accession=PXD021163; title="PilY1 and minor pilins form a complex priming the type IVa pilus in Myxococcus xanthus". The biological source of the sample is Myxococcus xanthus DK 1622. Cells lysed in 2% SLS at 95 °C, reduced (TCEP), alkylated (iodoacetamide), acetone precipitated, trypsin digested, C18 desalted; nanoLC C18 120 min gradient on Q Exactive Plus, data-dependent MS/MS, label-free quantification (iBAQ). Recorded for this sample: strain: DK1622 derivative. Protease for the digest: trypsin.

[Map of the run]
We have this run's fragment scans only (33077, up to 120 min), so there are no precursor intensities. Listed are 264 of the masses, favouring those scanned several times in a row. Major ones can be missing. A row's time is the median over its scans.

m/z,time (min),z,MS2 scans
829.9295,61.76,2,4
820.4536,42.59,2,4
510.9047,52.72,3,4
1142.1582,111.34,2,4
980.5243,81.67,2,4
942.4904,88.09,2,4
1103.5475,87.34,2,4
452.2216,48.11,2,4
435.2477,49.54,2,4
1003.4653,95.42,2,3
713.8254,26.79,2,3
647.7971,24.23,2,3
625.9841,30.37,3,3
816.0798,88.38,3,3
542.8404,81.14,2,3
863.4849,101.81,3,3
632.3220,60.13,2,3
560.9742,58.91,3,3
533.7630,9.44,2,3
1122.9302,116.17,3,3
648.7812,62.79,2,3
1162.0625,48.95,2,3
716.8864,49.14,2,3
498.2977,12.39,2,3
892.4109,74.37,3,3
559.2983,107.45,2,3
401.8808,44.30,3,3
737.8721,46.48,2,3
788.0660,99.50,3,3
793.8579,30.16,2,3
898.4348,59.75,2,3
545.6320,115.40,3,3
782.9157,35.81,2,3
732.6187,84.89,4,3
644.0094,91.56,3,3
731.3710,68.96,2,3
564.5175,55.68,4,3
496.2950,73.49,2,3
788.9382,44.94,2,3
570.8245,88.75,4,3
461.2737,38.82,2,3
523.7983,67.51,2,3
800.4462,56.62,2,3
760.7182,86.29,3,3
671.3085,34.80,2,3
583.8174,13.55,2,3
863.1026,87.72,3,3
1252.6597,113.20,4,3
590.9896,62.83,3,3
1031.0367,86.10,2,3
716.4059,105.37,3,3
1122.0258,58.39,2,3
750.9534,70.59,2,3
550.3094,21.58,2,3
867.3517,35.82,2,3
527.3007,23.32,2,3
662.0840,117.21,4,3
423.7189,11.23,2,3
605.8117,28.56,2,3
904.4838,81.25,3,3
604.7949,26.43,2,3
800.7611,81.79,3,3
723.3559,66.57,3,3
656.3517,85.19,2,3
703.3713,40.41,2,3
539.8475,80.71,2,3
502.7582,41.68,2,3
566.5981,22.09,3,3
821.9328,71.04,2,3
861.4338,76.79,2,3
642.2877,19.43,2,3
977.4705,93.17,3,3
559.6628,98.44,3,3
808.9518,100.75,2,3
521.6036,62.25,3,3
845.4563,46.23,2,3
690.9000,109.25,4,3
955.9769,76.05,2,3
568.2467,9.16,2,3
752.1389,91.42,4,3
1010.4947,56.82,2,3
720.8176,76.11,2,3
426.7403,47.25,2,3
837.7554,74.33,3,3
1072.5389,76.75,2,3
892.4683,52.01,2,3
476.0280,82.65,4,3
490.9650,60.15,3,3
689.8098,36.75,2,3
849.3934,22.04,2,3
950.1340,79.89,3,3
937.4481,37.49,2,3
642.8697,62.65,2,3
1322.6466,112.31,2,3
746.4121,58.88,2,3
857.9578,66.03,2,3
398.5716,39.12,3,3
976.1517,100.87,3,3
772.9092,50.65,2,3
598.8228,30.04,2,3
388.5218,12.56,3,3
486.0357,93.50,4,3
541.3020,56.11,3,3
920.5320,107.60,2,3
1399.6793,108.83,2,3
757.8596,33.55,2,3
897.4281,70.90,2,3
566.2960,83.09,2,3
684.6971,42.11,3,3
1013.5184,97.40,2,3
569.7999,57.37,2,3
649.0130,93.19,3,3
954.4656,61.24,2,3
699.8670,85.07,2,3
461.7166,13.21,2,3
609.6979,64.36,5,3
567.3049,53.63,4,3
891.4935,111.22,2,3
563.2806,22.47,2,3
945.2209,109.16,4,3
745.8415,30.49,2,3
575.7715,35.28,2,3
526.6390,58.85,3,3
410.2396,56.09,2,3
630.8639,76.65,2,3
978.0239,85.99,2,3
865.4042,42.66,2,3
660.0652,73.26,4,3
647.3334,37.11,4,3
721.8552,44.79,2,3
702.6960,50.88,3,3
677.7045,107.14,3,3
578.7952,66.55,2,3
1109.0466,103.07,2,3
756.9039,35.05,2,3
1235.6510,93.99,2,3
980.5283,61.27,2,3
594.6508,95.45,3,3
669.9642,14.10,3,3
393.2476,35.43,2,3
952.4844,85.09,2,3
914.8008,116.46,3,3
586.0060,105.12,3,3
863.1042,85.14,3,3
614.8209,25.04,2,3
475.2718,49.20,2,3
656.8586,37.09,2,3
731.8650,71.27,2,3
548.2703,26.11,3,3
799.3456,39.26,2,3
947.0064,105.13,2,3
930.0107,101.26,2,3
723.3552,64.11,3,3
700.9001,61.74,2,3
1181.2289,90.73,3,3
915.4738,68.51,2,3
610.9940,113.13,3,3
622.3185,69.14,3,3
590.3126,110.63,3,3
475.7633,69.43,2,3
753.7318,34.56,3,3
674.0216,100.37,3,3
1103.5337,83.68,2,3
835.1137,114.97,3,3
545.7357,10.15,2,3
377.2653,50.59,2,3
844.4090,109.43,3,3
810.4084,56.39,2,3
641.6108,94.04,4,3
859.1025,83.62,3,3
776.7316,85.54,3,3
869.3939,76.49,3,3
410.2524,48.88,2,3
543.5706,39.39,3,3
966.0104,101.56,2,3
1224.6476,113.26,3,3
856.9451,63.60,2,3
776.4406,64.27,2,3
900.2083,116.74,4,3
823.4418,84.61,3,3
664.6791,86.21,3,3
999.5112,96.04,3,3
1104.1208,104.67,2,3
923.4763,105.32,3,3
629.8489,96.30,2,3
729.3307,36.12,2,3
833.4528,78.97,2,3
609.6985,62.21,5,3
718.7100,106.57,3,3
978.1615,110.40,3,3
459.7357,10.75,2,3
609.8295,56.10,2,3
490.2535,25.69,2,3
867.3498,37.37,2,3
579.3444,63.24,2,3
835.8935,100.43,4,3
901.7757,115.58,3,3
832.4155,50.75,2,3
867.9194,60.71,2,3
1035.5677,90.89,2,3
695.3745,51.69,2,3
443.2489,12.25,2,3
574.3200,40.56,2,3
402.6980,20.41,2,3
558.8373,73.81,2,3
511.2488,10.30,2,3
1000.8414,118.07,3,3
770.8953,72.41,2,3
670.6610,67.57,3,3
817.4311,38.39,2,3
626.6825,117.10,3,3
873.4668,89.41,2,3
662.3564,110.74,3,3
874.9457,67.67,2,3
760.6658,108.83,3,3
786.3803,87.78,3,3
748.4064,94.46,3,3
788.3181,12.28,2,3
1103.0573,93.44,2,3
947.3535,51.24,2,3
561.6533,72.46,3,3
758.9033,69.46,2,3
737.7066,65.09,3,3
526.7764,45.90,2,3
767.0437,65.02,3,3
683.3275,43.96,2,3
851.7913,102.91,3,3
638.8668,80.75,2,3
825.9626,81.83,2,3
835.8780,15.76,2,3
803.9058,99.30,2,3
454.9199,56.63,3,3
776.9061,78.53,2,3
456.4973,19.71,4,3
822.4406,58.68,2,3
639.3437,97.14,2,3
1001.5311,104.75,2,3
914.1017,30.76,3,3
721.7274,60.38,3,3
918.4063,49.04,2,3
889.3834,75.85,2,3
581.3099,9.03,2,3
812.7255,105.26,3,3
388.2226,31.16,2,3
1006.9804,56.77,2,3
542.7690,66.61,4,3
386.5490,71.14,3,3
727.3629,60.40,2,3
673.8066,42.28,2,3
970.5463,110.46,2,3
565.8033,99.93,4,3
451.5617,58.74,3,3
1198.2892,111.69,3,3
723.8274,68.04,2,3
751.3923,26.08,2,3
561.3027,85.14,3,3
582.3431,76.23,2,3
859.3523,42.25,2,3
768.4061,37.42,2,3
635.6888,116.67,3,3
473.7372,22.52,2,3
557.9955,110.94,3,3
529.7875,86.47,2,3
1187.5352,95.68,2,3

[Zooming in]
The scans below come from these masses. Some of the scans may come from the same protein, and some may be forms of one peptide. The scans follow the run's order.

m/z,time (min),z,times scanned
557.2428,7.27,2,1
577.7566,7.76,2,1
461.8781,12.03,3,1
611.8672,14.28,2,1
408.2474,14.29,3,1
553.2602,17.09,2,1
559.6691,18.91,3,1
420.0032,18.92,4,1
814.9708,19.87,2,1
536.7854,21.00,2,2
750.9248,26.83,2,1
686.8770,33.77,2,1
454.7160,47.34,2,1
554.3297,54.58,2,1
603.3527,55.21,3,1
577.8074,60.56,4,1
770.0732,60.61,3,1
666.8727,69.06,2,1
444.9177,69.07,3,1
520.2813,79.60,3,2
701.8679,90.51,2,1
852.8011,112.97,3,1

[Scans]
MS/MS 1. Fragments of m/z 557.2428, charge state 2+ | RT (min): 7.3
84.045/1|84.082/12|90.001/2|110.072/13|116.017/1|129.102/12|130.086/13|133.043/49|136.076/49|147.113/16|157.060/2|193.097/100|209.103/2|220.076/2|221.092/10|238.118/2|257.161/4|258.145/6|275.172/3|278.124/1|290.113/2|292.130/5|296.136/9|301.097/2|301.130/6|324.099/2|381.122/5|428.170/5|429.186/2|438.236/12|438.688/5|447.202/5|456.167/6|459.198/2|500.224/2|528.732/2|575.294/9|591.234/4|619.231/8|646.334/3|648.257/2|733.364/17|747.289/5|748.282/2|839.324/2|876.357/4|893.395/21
Peptide: GYC[Carbamidomethyl]SAHYQK (0.99)
Assigned peaks:
147.11  y1+
275.17  y2+
438.24  y3+
575.29  y4+
646.33  y5+
733.36  y6+
893.40  y7+
447.20  y7++
528.73  y8++
221.09  b2+
381.12  b3+
129.10  y1-H2O+
130.09  y1-NH3+
257.16  y2-H2O+
258.15  y2-NH3+
438.69  y7-NH3++
193.10  a2+
209.10  internal-AH
278.12  internal-SAH-H2O
292.13  internal-YQ
296.14  internal-SAH
301.13  internal-HY
324.10  internal-YC[Carbamidomethyl]
429.19  internal-HYQ
456.17  internal-C[Carbamidomethyl]SAH
459.20  internal-SAHY
500.22  internal-AHYQ
84.05  imm Q-NH3
84.08  imm K-NH3
110.07  imm H
133.04  imm C(cam)
136.08  imm Y

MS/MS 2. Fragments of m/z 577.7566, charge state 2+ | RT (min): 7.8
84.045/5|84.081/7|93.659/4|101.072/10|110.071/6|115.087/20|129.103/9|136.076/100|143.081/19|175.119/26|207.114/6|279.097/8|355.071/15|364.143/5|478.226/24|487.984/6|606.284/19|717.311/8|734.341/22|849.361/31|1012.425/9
Peptide: AAYDQQSTDR (0.99)
Assigned peaks:
175.12  y1+
478.23  y4+
606.28  y5+
734.34  y6+
849.36  y7+
1012.43  y8+
143.08  b2+
717.31  y6-NH3+
115.09  a2+
279.10  internal-YD
84.05  imm Q-NH3
101.07  imm Q
136.08  imm Y

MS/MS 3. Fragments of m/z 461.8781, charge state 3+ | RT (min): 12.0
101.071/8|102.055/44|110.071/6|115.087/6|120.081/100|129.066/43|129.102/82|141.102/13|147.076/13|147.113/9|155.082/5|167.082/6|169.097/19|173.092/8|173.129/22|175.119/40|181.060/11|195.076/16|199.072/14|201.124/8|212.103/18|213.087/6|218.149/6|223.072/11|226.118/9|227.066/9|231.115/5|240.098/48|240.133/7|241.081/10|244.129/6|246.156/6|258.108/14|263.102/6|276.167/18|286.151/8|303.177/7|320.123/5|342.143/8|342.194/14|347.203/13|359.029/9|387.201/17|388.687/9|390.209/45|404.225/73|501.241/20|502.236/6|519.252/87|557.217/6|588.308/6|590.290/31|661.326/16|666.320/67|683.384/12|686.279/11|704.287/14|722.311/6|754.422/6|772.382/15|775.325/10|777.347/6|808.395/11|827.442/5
Peptide: LFEEGM[Oxidation]QEQTR (0.90)
Assigned peaks:
175.12  y1+
276.17  y2+
404.23  y3+
661.33  y5+
387.20  y3-NH3+
101.07  imm Q
102.06  imm E
120.08  imm F
Another precursor seems to contribute: EDSDKFAAESQR [z=3] - y2+ 303.18, y3+ 390.21, y4+ 519.25, y5+ 590.29, y7+ 808.40

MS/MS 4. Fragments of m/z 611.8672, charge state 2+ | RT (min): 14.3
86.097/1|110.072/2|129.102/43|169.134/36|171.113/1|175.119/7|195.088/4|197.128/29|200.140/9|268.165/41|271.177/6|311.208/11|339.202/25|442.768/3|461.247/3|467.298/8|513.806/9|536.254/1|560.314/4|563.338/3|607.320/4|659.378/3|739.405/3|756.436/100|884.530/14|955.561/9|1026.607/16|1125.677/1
Peptide: PVAAKPVVSQAR (0.99)
Assigned peaks:
175.12  y1+
461.25  y4+
560.31  y5+
659.38  y6+
756.44  y7+
884.53  y8+
442.77  y8++
955.56  y9+
1026.61  y10+
513.81  y10++
1125.68  y11+
563.34  y11++
197.13  b2+
268.17  b3+
339.20  b4+
467.30  b5+
739.41  y7-NH3+
169.13  a2+
311.21  a4+
171.11  internal-VA
200.14  internal-AK
271.18  internal-AAK

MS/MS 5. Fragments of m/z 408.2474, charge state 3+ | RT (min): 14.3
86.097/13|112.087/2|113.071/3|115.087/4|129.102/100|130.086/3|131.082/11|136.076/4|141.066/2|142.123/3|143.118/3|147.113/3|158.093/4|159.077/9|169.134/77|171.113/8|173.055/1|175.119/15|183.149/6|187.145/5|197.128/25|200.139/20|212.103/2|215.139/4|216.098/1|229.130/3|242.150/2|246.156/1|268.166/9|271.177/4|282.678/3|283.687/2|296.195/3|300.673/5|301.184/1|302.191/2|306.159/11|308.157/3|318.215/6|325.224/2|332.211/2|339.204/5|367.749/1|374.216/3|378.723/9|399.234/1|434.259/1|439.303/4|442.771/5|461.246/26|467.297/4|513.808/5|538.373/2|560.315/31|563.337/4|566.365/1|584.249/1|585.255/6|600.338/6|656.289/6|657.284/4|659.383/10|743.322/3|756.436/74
Same neutral mass as scan 4, in a different charge state and at about the same time. The peaks in common include scan 4's y1+, y4+, y5+, y6+, y7+, y8++, y10++ and y11++.
Peptide: PVAAKPVVSQAR (0.99)
Assigned peaks:
175.12  y1+
246.16  y2+
374.22  y3+
461.25  y4+
560.32  y5+
659.38  y6+
756.44  y7+
378.72  y7++
442.77  y8++
513.81  y10++
563.34  y11++
197.13  b2+
268.17  b3+
339.20  b4+
467.30  b5+
282.68  b6++
332.21  b7++
158.09  y1-NH3+
229.13  y2-NH3+
434.26  y8-NH3++
169.13  a2+
439.30  a5+
143.12  internal-VA-CO
171.11  internal-VA
200.14  internal-AK
216.10  internal-SQ
242.15  internal-VAA
271.18  internal-AAK
296.20  internal-PVV
325.22  internal-KPV
112.09  imm R-NH3

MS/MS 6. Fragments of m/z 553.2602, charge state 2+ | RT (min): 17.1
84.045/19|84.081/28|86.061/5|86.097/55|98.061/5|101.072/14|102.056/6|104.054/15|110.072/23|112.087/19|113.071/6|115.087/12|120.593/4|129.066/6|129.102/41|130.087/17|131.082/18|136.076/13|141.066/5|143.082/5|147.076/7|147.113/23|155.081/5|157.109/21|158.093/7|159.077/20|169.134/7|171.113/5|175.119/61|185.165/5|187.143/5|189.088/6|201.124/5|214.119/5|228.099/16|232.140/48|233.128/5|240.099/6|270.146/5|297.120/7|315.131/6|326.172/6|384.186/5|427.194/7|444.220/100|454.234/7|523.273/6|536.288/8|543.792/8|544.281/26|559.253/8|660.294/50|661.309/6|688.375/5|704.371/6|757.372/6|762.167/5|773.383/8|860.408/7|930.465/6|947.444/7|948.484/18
Peptide: GTSSLTDPDGR (0.90)
Assigned peaks:
175.12  y1+
232.14  y2+
444.22  y4+
559.25  y5+
660.29  y6+
773.38  y7+
860.41  y8+
947.44  y9+
159.08  b2+
157.11  y1-H2O+
158.09  y1-NH3+
427.19  y4-NH3+
141.07  b2-H2O+
228.10  b3-H2O+
315.13  b4-H2O+
131.08  a2+
189.09  internal-TS
201.12  internal-SL
86.10  imm L/I
112.09  imm R-NH3

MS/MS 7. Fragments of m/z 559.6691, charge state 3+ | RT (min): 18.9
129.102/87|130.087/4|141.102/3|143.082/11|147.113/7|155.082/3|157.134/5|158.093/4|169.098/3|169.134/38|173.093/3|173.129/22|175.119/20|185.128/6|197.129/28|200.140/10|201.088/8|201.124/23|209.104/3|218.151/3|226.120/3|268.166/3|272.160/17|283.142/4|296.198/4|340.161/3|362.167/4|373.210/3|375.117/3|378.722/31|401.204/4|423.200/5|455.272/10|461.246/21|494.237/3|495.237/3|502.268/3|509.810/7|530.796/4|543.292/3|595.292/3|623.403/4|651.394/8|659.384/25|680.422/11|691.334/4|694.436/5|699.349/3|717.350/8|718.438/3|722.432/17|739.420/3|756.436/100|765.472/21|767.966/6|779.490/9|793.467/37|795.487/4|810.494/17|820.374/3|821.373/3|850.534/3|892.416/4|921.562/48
Relative to scan 5, this peptide measures about 454.27 Da heavier. Recurring here: that scan's y1+, y4+, y6+, y7+ and y7++. Shifted by that mass, divided by the ion's charge: that scan's b2+ to 651.39 (b7+ here), b3+ to 722.43 (b8+ here), b4+ to 793.47 (b9+ here), b5+ to 921.56 (b10+ here), b6++ to 509.81 (b11++ here).
Peptide: AAVGRPVAAKPVVSQAR (0.99)
Assigned peaks:
175.12  y1+
461.25  y4+
659.38  y6+
756.44  y7+
378.72  y7++
767.97  y15++
143.08  b2+
455.27  b5+
651.39  b7+
722.43  b8+
793.47  b9+
921.56  b10+
509.81  b11++
158.09  y1-NH3+
543.29  y5-NH3+
623.40  a7+
694.44  a8+
765.47  a9+
169.13  internal-PV-CO
197.13  internal-PV
200.14  internal-AK
268.17  internal-PVA
296.20  internal-PVV

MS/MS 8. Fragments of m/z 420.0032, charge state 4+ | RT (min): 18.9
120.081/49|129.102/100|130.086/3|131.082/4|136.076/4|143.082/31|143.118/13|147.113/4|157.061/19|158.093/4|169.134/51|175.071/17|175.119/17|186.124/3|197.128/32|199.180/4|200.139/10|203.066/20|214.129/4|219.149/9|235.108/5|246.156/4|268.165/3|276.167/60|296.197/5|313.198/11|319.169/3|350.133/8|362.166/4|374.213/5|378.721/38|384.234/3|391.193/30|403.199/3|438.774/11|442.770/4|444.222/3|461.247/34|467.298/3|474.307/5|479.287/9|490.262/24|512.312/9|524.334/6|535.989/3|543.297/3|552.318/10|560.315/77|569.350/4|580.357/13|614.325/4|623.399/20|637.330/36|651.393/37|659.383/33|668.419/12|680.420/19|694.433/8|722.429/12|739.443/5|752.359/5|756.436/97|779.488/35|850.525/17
The same neutral mass as scan 7, in a different charge state and at about the same time. Recurring here: scan 7's b2+, b7+, b8+, y1+, y4+, y6+, y7+ and y7++.
Peptide: AAVGRPVAAKPVVSQAR (0.99)
Assigned peaks:
175.12  y1+
246.16  y2+
374.21  y3+
461.25  y4+
560.32  y5+
659.38  y6+
756.44  y7+
378.72  y7++
442.77  y8++
479.29  y14+++
512.31  y15+++
535.99  y16+++
143.08  b2+
651.39  b7+
722.43  b8+
158.09  y1-NH3+
444.22  y4-NH3+
623.40  a7+
694.43  a8+
268.17  internal-PVA
296.20  internal-PVV
313.20  internal-VGR
384.23  internal-AVGR
467.30  internal-PVAAK

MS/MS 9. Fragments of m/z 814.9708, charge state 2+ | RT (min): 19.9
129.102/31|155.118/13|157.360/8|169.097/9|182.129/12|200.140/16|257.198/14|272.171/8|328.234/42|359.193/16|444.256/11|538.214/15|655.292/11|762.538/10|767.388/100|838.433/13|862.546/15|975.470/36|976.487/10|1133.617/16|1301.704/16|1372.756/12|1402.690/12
Peptide: KKAPAPVVAPPPAEEK (0.90)
Assigned peaks:
767.39  y7+
838.43  y8+
1133.62  y11+
1301.70  y13+
1372.76  y14+
257.20  b2+
328.23  b3+
862.55  b9+
129.10  y1-H2O+
169.10  internal-AP
200.14  internal-KA

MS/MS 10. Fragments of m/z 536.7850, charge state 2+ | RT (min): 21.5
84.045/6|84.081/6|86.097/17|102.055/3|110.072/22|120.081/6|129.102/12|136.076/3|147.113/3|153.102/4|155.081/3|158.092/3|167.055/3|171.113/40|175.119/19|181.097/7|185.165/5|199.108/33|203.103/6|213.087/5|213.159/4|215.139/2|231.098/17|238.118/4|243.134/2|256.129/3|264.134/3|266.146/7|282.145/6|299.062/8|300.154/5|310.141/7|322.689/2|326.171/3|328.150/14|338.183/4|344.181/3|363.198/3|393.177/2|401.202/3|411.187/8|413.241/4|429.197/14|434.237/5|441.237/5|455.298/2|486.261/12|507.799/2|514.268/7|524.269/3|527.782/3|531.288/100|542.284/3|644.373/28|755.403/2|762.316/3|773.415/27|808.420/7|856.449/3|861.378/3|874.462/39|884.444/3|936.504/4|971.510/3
Peptide: TPTELPASTR (0.99)
Assigned peaks:
175.12  y1+
363.20  y3+
434.24  y4+
531.29  y5+
266.15  y5++
644.37  y6+
322.69  y6++
773.42  y7+
874.46  y8+
971.51  y9+
486.26  y9++
199.11  b2+
300.15  b3+
429.20  b4+
542.28  b5+
158.09  y1-NH3+
755.40  y7-H2O+
856.45  y8-H2O+
181.10  b2-H2O+
282.15  b3-H2O+
411.19  b4-H2O+
524.27  b5-H2O+
171.11  a2+
401.20  a4+
527.78  precursor-H2O++
203.10  internal-TE-CO
213.09  internal-TE-H2O
215.14  internal-EL-CO
231.10  internal-TE
238.12  internal-PAS-H2O
243.13  internal-EL
256.13  internal-PAS
310.14  internal-PTE-H2O
326.17  internal-TEL-H2O
328.15  internal-PTE
344.18  internal-TEL
441.24  internal-PTEL
84.05  imm E-H2O
86.10  imm L/I
102.06  imm E

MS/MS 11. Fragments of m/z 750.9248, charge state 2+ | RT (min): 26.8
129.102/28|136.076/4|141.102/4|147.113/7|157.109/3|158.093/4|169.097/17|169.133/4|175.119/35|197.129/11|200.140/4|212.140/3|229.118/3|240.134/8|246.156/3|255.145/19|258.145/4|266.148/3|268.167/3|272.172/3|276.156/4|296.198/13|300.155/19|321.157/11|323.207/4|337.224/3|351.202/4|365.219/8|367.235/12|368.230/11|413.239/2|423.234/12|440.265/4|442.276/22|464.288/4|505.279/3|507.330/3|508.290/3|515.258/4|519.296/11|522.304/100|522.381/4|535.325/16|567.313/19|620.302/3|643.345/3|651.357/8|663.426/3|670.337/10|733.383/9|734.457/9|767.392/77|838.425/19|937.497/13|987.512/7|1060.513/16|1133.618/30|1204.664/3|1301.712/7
Against scan 9, this peptide measures about 128.09 Da lighter. The peaks in common include that scan's y7+, y8+, y11+ and y13+. Shifted by that mass: scan 9's b3+ to 200.14 (b2+ here), b9+ to 734.46 (b8+ here).
Peptide: KAPAPVVAPPPAEEK (0.99)
Assigned peaks:
147.11  y1+
276.16  y2+
670.34  y6+
767.39  y7+
838.43  y8+
937.50  y9+
1133.62  y11+
567.31  y11++
1204.66  y12+
1301.71  y13+
651.36  y13++
200.14  b2+
368.23  b4+
663.43  b7+
734.46  b8+
129.10  y1-H2O+
258.15  y2-H2O+
351.20  b4-NH3+
323.21  b7-H2O++
240.13  internal-APA
266.15  internal-PAP
268.17  internal-APV
296.20  internal-PVV
365.22  internal-PAPV
367.24  internal-APVV
464.29  internal-PAPVV
535.33  internal-PAPVVA

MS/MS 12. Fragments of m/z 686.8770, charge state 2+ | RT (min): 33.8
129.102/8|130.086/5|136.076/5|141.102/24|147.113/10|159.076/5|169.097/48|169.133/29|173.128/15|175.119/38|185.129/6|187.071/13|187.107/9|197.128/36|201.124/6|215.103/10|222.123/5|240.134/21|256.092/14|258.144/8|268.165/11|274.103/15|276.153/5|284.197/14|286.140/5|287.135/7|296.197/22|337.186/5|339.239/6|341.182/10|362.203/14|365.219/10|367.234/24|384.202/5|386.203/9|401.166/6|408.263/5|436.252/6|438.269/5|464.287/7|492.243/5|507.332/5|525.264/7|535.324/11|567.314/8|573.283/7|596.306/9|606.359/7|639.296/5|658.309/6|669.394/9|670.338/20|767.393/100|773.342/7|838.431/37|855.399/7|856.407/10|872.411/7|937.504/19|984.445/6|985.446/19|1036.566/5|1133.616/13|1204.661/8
Against scan 11, the neutral mass is about 128.10 Da lighter. Shared peaks include scan 11's y2+, y6+, y7+, y8+, y9+, y11+, y11++ and y12+. Shifted by that mass: that scan's b4+ to 240.13 (b3+ here), b7+ to 535.32 (b6+ here), b8+ to 606.36 (b7+ here).
Peptide: APAPVVAPPPAEEK (0.99)
Assigned peaks:
147.11  y1+
276.15  y2+
573.28  y5+
670.34  y6+
767.39  y7+
384.20  y7++
838.43  y8+
937.50  y9+
1036.57  y10+
1133.62  y11+
567.31  y11++
1204.66  y12+
169.10  b2+
240.13  b3+
337.19  b4+
436.25  b5+
535.32  b6+
606.36  b7+
129.10  y1-H2O+
130.09  y1-NH3+
258.14  y2-H2O+
222.12  b3-H2O+
141.10  a2+
408.26  a5+
507.33  a6+
169.13  internal-PV-CO
197.13  internal-PV
268.17  internal-APV
296.20  internal-PVV
365.22  internal-PAPV
367.23  internal-APVV
464.29  internal-PAPVV
492.24  internal-PPPAE
Another precursor seems to contribute: ADSIEC[Carbamidomethyl]VAYSQK [z=2] - b2+ 187.07, b3+ 274.10, y3+ 362.20, y4+ 525.26, y5+ 596.31, y7+ 855.40, y8+ 984.45

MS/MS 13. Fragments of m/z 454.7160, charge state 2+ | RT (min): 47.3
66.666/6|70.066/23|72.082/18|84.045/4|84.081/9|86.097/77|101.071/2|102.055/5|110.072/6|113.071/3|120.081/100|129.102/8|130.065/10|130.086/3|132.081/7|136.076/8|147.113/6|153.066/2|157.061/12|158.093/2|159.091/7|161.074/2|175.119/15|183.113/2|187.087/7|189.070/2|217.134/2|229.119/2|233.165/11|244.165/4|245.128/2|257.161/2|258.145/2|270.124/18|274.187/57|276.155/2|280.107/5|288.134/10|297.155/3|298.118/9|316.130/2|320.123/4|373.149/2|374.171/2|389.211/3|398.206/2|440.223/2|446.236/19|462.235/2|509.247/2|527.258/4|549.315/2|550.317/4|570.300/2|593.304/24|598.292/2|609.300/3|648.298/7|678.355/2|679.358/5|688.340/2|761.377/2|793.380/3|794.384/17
Peptide: EWFGDVR (0.99)
Assigned peaks:
175.12  y1+
274.19  y2+
389.21  y3+
446.24  y4+
593.30  y5+
297.16  y5++
316.13  b2+
158.09  y1-NH3+
257.16  y2-NH3+
761.38  y6-H2O+
298.12  b2-H2O+
102.06  a1+
288.13  a2+
320.12  internal-FGD
72.08  imm V
84.05  imm E-H2O
120.08  imm F
159.09  imm W

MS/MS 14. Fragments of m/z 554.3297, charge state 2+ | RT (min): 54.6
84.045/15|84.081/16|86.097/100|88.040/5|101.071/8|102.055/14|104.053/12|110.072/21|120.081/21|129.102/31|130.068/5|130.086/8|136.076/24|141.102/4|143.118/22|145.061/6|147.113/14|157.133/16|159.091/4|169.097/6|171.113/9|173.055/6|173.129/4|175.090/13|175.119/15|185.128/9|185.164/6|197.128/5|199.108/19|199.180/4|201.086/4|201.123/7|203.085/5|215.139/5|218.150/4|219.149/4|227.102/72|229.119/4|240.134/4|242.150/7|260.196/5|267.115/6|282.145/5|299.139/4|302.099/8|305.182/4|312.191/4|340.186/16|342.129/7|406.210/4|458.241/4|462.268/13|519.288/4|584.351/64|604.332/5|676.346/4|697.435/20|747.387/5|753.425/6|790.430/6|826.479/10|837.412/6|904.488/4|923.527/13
Peptide: LAPEIPVNVR (0.99)
Assigned peaks:
175.12  y1+
584.35  y5+
697.44  y6+
826.48  y7+
923.53  y8+
462.27  y8++
185.13  b2+
157.13  a2+
340.19  internal-PEI
84.05  imm E-H2O
86.10  imm L/I
102.06  imm E

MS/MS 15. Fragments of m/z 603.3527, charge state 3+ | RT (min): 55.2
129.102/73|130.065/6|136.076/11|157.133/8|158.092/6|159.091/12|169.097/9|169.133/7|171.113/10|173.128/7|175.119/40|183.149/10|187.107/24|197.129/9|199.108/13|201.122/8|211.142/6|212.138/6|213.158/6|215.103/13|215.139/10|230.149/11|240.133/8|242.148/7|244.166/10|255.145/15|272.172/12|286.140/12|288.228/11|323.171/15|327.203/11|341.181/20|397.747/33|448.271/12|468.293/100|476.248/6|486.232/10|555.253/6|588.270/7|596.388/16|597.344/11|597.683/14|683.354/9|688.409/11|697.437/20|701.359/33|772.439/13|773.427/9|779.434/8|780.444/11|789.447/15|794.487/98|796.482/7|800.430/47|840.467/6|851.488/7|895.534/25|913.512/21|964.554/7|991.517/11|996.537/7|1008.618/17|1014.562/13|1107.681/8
Peptide: KGEWSIVLTPTKPVPR (0.99)
Assigned peaks:
175.12  y1+
272.17  y2+
468.29  y4+
596.39  y5+
697.44  y6+
794.49  y7+
397.75  y7++
895.53  y8+
448.27  y8++
1008.62  y9+
1107.68  y10+
701.36  b6+
800.43  b7+
913.51  b8+
1014.56  b9+
158.09  y1-NH3+
255.15  y2-NH3+
169.10  b2-NH3+
683.35  b6-H2O+
772.44  a7+
597.34  precursor-H2O+++
169.13  internal-PV-CO
171.11  internal-TP-CO
173.13  internal-SI-CO
197.13  internal-PV
199.11  internal-TP
201.12  internal-SI
212.14  internal-TK-H2O
213.16  internal-IV
215.14  internal-LT
230.15  internal-TK
327.20  internal-PTK
159.09  imm W
597.68  precursor-H2O+++ isotope

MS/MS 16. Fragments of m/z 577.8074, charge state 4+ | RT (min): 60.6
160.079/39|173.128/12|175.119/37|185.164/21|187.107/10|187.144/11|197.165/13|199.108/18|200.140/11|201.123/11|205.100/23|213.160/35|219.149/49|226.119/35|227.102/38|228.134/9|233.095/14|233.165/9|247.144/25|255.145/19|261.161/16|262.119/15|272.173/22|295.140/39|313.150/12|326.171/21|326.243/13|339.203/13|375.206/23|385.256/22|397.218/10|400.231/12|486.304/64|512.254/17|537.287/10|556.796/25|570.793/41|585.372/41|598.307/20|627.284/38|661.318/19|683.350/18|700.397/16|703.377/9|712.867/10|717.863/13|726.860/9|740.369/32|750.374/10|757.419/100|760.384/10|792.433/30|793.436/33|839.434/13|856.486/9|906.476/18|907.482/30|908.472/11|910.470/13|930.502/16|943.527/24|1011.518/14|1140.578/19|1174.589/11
Peptide: RPSAWKDDALPQSVGDVTLPR (0.99)
Assigned peaks:
175.12  y1+
272.17  y2+
385.26  y3+
486.30  y4+
585.37  y5+
700.40  y6+
757.42  y7+
856.49  y8+
943.53  y9+
598.31  b5+
1140.58  b10+
570.79  b10++
683.35  b12++
726.86  b13++
255.15  y2-NH3+
717.86  b13-H2O++
295.14  internal-PQS-H2O
313.15  internal-PQS
339.20  internal-LPQ

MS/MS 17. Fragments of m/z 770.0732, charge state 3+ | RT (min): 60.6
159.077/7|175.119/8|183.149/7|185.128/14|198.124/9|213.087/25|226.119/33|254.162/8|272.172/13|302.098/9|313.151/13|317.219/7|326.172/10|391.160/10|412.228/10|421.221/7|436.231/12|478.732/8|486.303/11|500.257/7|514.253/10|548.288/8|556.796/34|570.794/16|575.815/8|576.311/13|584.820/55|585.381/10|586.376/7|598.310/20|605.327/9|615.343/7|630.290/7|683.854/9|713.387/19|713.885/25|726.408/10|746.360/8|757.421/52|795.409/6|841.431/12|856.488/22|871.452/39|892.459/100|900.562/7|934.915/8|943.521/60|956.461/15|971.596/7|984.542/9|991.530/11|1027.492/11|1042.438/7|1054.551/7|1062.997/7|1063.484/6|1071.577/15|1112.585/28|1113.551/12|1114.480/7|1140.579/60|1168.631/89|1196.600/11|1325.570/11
The same neutral mass as scan 16, in a different charge state and at about the same time. Shared peaks include scan 16's b10+, b10++, y1+, y2+, y4+, y7+, y8+ and y9+.
Peptide: RPSAWKDDALPQSVGDVTLPR (0.99)
Assigned peaks:
175.12  y1+
272.17  y2+
486.30  y4+
757.42  y7+
856.49  y8+
943.52  y9+
1071.58  y10+
1168.63  y11+
584.82  y11++
254.16  b2+
412.23  b4+
598.31  b5+
726.41  b6+
841.43  b7+
421.22  b7++
956.46  b8+
478.73  b8++
1027.49  b9+
514.25  b9++
1140.58  b10+
570.79  b10++
1054.55  y10-NH3+
575.82  y11-H2O++
576.31  y11-NH3++
1112.59  a10+
159.08  internal-SA
185.13  internal-AL
198.12  internal-PQ-CO
226.12  internal-PQ
302.10  internal-DDA
313.15  internal-PQS

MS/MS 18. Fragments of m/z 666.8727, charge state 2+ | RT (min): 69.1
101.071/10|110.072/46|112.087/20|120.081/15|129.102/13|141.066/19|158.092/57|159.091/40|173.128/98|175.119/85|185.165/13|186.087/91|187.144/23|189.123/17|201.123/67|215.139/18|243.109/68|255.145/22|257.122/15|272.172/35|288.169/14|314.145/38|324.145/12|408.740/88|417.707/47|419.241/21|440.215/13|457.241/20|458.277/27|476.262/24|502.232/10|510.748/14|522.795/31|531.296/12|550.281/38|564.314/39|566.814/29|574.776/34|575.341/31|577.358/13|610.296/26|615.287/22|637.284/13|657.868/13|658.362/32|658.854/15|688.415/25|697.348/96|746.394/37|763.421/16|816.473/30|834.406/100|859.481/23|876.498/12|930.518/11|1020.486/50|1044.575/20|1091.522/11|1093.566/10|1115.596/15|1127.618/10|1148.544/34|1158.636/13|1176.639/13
Peptide: SIANALGEVFRR (0.99)
Assigned peaks:
175.12  y1+
577.36  y4+
763.42  y6+
876.50  y7+
531.30  y9++
566.81  y10++
201.12  b2+
457.24  b5+
1158.64  b11+
158.09  y1-NH3+
746.39  y6-NH3+
859.48  y7-NH3+
930.52  y8-NH3+
1115.60  y10-NH3+
440.22  b5-NH3+
173.13  a2+
657.87  precursor-H2O++
658.36  precursor-NH3++
112.09  imm R-NH3
120.08  imm F
Another precursor seems to contribute: NAGAWHFMFPR [z=2] - b2+ 186.09, b3+ 243.11, y2+ 272.17, b4+ 314.15, y3+ 419.24, y4+ 550.28, b6+ 637.28, y5+ 697.35, y6+ 834.41, y7+ 1020.49, y8+ 1091.52, y9+ 1148.54

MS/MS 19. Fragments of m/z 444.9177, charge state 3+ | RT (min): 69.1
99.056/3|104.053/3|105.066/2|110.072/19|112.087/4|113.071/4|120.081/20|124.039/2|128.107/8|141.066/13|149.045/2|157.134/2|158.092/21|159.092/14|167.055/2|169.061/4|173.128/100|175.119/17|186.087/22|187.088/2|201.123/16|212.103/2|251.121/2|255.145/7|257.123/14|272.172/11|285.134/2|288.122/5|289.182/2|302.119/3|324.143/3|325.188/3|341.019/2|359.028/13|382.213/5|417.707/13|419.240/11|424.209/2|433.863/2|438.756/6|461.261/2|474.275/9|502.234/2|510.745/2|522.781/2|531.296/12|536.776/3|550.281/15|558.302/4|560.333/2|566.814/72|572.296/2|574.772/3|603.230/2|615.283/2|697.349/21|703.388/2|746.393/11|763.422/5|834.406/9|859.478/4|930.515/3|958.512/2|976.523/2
Same neutral mass as scan 18, in a different charge state and at about the same time. The peaks in common include that scan's b2+, y1+, y6+, y9++ and y10++.
Peptide: SIANALGEVFRR (0.99)
Assigned peaks:
175.12  y1+
289.18  y4++
763.42  y6+
382.21  y6++
438.76  y7++
474.28  y8++
531.30  y9++
566.81  y10++
201.12  b2+
158.09  y1-NH3+
461.26  y3-NH3+
560.33  y4-NH3+
746.39  y6-NH3+
859.48  y7-NH3+
930.52  y8-NH3+
522.78  y9-NH3++
558.30  y10-NH3++
173.13  a2+
257.12  internal-ANA
112.09  imm R-NH3
120.08  imm F
Another precursor seems to contribute: NAGAWHFMFPR [z=3] - b2+ 186.09, y2+ 272.17, y3+ 419.24, y4+ 550.28, y5+ 697.35, y6+ 834.41

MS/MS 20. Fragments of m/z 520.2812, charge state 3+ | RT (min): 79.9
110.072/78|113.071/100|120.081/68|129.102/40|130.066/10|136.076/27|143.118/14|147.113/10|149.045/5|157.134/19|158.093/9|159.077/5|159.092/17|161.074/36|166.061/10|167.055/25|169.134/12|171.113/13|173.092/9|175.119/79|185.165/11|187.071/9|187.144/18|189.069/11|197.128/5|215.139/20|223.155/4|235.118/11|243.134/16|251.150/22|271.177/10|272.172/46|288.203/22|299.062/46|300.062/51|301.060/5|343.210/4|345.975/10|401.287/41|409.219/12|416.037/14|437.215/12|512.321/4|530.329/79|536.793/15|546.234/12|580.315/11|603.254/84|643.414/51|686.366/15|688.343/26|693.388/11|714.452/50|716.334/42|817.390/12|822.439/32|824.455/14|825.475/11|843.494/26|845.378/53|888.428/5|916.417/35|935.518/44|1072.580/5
Peptide: RMEEGLEALELLR (0.99)
Assigned peaks:
175.12  y1+
288.20  y2+
401.29  y3+
530.33  y4+
643.41  y5+
714.45  y6+
843.49  y7+
546.23  b4+
603.25  b5+
716.33  b6+
845.38  b7+
916.42  b8+
158.09  y1-NH3+
271.18  y2-NH3+
512.32  y4-H2O+
825.48  y7-H2O+
688.34  a6+
817.39  a7+
888.43  a8+

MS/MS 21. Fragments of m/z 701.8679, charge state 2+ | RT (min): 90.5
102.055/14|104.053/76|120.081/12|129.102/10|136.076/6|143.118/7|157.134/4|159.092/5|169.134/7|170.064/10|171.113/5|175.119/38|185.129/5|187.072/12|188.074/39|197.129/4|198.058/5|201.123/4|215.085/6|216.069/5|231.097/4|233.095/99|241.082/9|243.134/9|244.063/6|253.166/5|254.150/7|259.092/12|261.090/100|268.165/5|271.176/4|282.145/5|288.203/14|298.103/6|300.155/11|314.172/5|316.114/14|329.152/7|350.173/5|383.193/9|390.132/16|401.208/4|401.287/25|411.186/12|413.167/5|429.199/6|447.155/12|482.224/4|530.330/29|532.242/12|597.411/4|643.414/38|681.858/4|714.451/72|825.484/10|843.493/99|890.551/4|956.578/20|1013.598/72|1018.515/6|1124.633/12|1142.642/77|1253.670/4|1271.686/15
Relative to scan 20, the neutral mass is about 156.10 Da lighter. Recurring here: scan 20's y1+, y2+, y3+, y4+, y5+, y6+ and y7+. Shifted by that mass: scan 20's b4+ to 390.13 (b3+ here), b5+ to 447.16 (b4+ here).
Peptide: MEEGLEALELLR (0.99)
Assigned peaks:
175.12  y1+
288.20  y2+
401.29  y3+
530.33  y4+
643.41  y5+
714.45  y6+
843.49  y7+
956.58  y8+
1013.60  y9+
1142.64  y10+
1271.69  y11+
261.09  b2+
390.13  b3+
447.16  b4+
271.18  y2-NH3+
825.48  y7-H2O+
1124.63  y10-H2O+
1253.67  y11-H2O+
233.10  a2+
143.12  internal-GL-CO
157.13  internal-AL-CO
171.11  internal-GL
185.13  internal-AL
187.07  internal-EG
231.10  internal-EE-CO
241.08  internal-EE-H2O
243.13  internal-LE
259.09  internal-EE
282.15  internal-EGL-H2O
298.10  internal-EEG-H2O
300.16  internal-EGL
314.17  internal-LEA
316.11  internal-EEG
429.20  internal-EEGL
102.06  imm E
104.05  imm M

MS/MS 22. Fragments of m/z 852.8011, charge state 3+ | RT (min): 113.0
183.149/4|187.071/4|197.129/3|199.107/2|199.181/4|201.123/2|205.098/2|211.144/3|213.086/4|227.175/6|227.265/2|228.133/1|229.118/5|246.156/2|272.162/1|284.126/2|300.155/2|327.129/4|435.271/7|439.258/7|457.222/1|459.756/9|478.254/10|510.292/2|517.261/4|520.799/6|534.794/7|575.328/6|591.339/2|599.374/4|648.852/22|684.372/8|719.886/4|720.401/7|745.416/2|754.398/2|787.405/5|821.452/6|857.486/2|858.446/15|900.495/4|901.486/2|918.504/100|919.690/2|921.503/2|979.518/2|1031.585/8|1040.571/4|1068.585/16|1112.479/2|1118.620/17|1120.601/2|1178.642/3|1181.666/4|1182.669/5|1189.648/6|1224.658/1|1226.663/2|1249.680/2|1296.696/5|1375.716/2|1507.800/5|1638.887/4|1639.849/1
Peptide: FGLTRPDAPILDAASLPTGLDLFR (0.99)
Assigned peaks:
435.27  y3+
720.40  y6+
821.45  y7+
918.50  y8+
459.76  y8++
1031.59  y9+
1118.62  y10+
1189.65  y11+
1375.72  y13+
205.10  b2+
575.33  b5+
787.41  b7+
858.45  b8+
478.25  b9++
1068.59  b10+
534.79  b10++
1181.67  b11+
591.34  b11++
1296.70  b12+
648.85  b12++
684.37  b13++
719.89  b14++
1638.89  b16+
900.50  y8-H2O+
901.49  y8-NH3+
1507.80  b15-H2O+
754.40  b15-H2O++
183.15  internal-PI-CO
187.07  internal-DA
199.11  internal-PT
199.18  internal-IL-CO
201.12  internal-SL
211.14  internal-PI
213.09  internal-PD
227.18  internal-IL
229.12  internal-LD
272.16  internal-GLT
284.13  internal-PDA
300.16  internal-LDA
439.26  internal-PILD
510.29  internal-PILDA
1182.67  b11+ isotope

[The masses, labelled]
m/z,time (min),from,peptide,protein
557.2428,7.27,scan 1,GYC[Carbamidomethyl]SAHYQK,Vegetative protein (Q1CVW0)
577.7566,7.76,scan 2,AAYDQQSTDR,"Transporter, outer membrane receptor (OMR) family (Q1D485)"
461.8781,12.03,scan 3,LFEEGM[Oxidation]QEQTR,"Transporter, outer membrane receptor (OMR) family (Q1D485)"
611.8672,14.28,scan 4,PVAAKPVVSQAR,Vegetative protein (Q1CVW0)
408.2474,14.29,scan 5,PVAAKPVVSQAR,Vegetative protein (Q1CVW0)
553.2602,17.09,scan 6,GTSSLTDPDGR,-
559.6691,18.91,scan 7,AAVGRPVAAKPVVSQAR,Vegetative protein (Q1CVW0)
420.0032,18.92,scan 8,AAVGRPVAAKPVVSQAR,Vegetative protein (Q1CVW0)
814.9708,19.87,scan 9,KKAPAPVVAPPPAEEK,Vegetative protein (Q1CVW0)
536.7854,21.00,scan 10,TPTELPASTR,Vegetative protein (Q1CVW0)
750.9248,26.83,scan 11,KAPAPVVAPPPAEEK,Vegetative protein (Q1CVW0)
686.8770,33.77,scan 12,APAPVVAPPPAEEK,Vegetative protein (Q1CVW0)
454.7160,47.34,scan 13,EWFGDVR,Methyltransferase type 11 domain-containing protein (Q1D481)
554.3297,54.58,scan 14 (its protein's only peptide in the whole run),LAPEIPVNVR,Uncharacterized protein (Q1D411) (rests on one peptide)
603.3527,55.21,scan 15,KGEWSIVLTPTKPVPR,Methyltransferase type 11 domain-containing protein (Q1D481)
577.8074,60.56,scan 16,RPSAWKDDALPQSVGDVTLPR,Vegetative protein (Q1CVW0)
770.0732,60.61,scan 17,RPSAWKDDALPQSVGDVTLPR,Vegetative protein (Q1CVW0)
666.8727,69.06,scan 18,SIANALGEVFRR,Vegetative protein (Q1CVW0)
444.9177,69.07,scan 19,SIANALGEVFRR,Vegetative protein (Q1CVW0)
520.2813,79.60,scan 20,RMEEGLEALELLR,Vegetative protein (Q1CVW0)
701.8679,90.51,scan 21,MEEGLEALELLR,Vegetative protein (Q1CVW0)
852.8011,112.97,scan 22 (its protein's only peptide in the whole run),FGLTRPDAPILDAASLPTGLDLFR,Myxococcus xanthus double-CXXCG motif paralogous family (Q1CVQ7) (rests on one peptide)

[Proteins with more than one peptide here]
- Scans 1, 4, 5, 7, 8, 9, 10, 11, 12, 16, 17, 18, 19, 20 and 21: 11 peptides of Vegetative protein (MXAN_7355, Q1CVW0). These scans cover residues 2-13, 28-40, 61-70, 84-100, 121-129, 139-159 and 174-189 of its 264 residues.
- Scans 2 and 3: 2 peptides of Transporter, outer membrane receptor (OMR) family (MXAN_4365, Q1D485). These scans cover residues 524-533 and 551-561 of its 938 residues.
- Scans 13 and 15: 2 peptides of Methyltransferase type 11 domain-containing protein (MXAN_4369, Q1D481). These scans cover residues 39-61 of its 263 residues.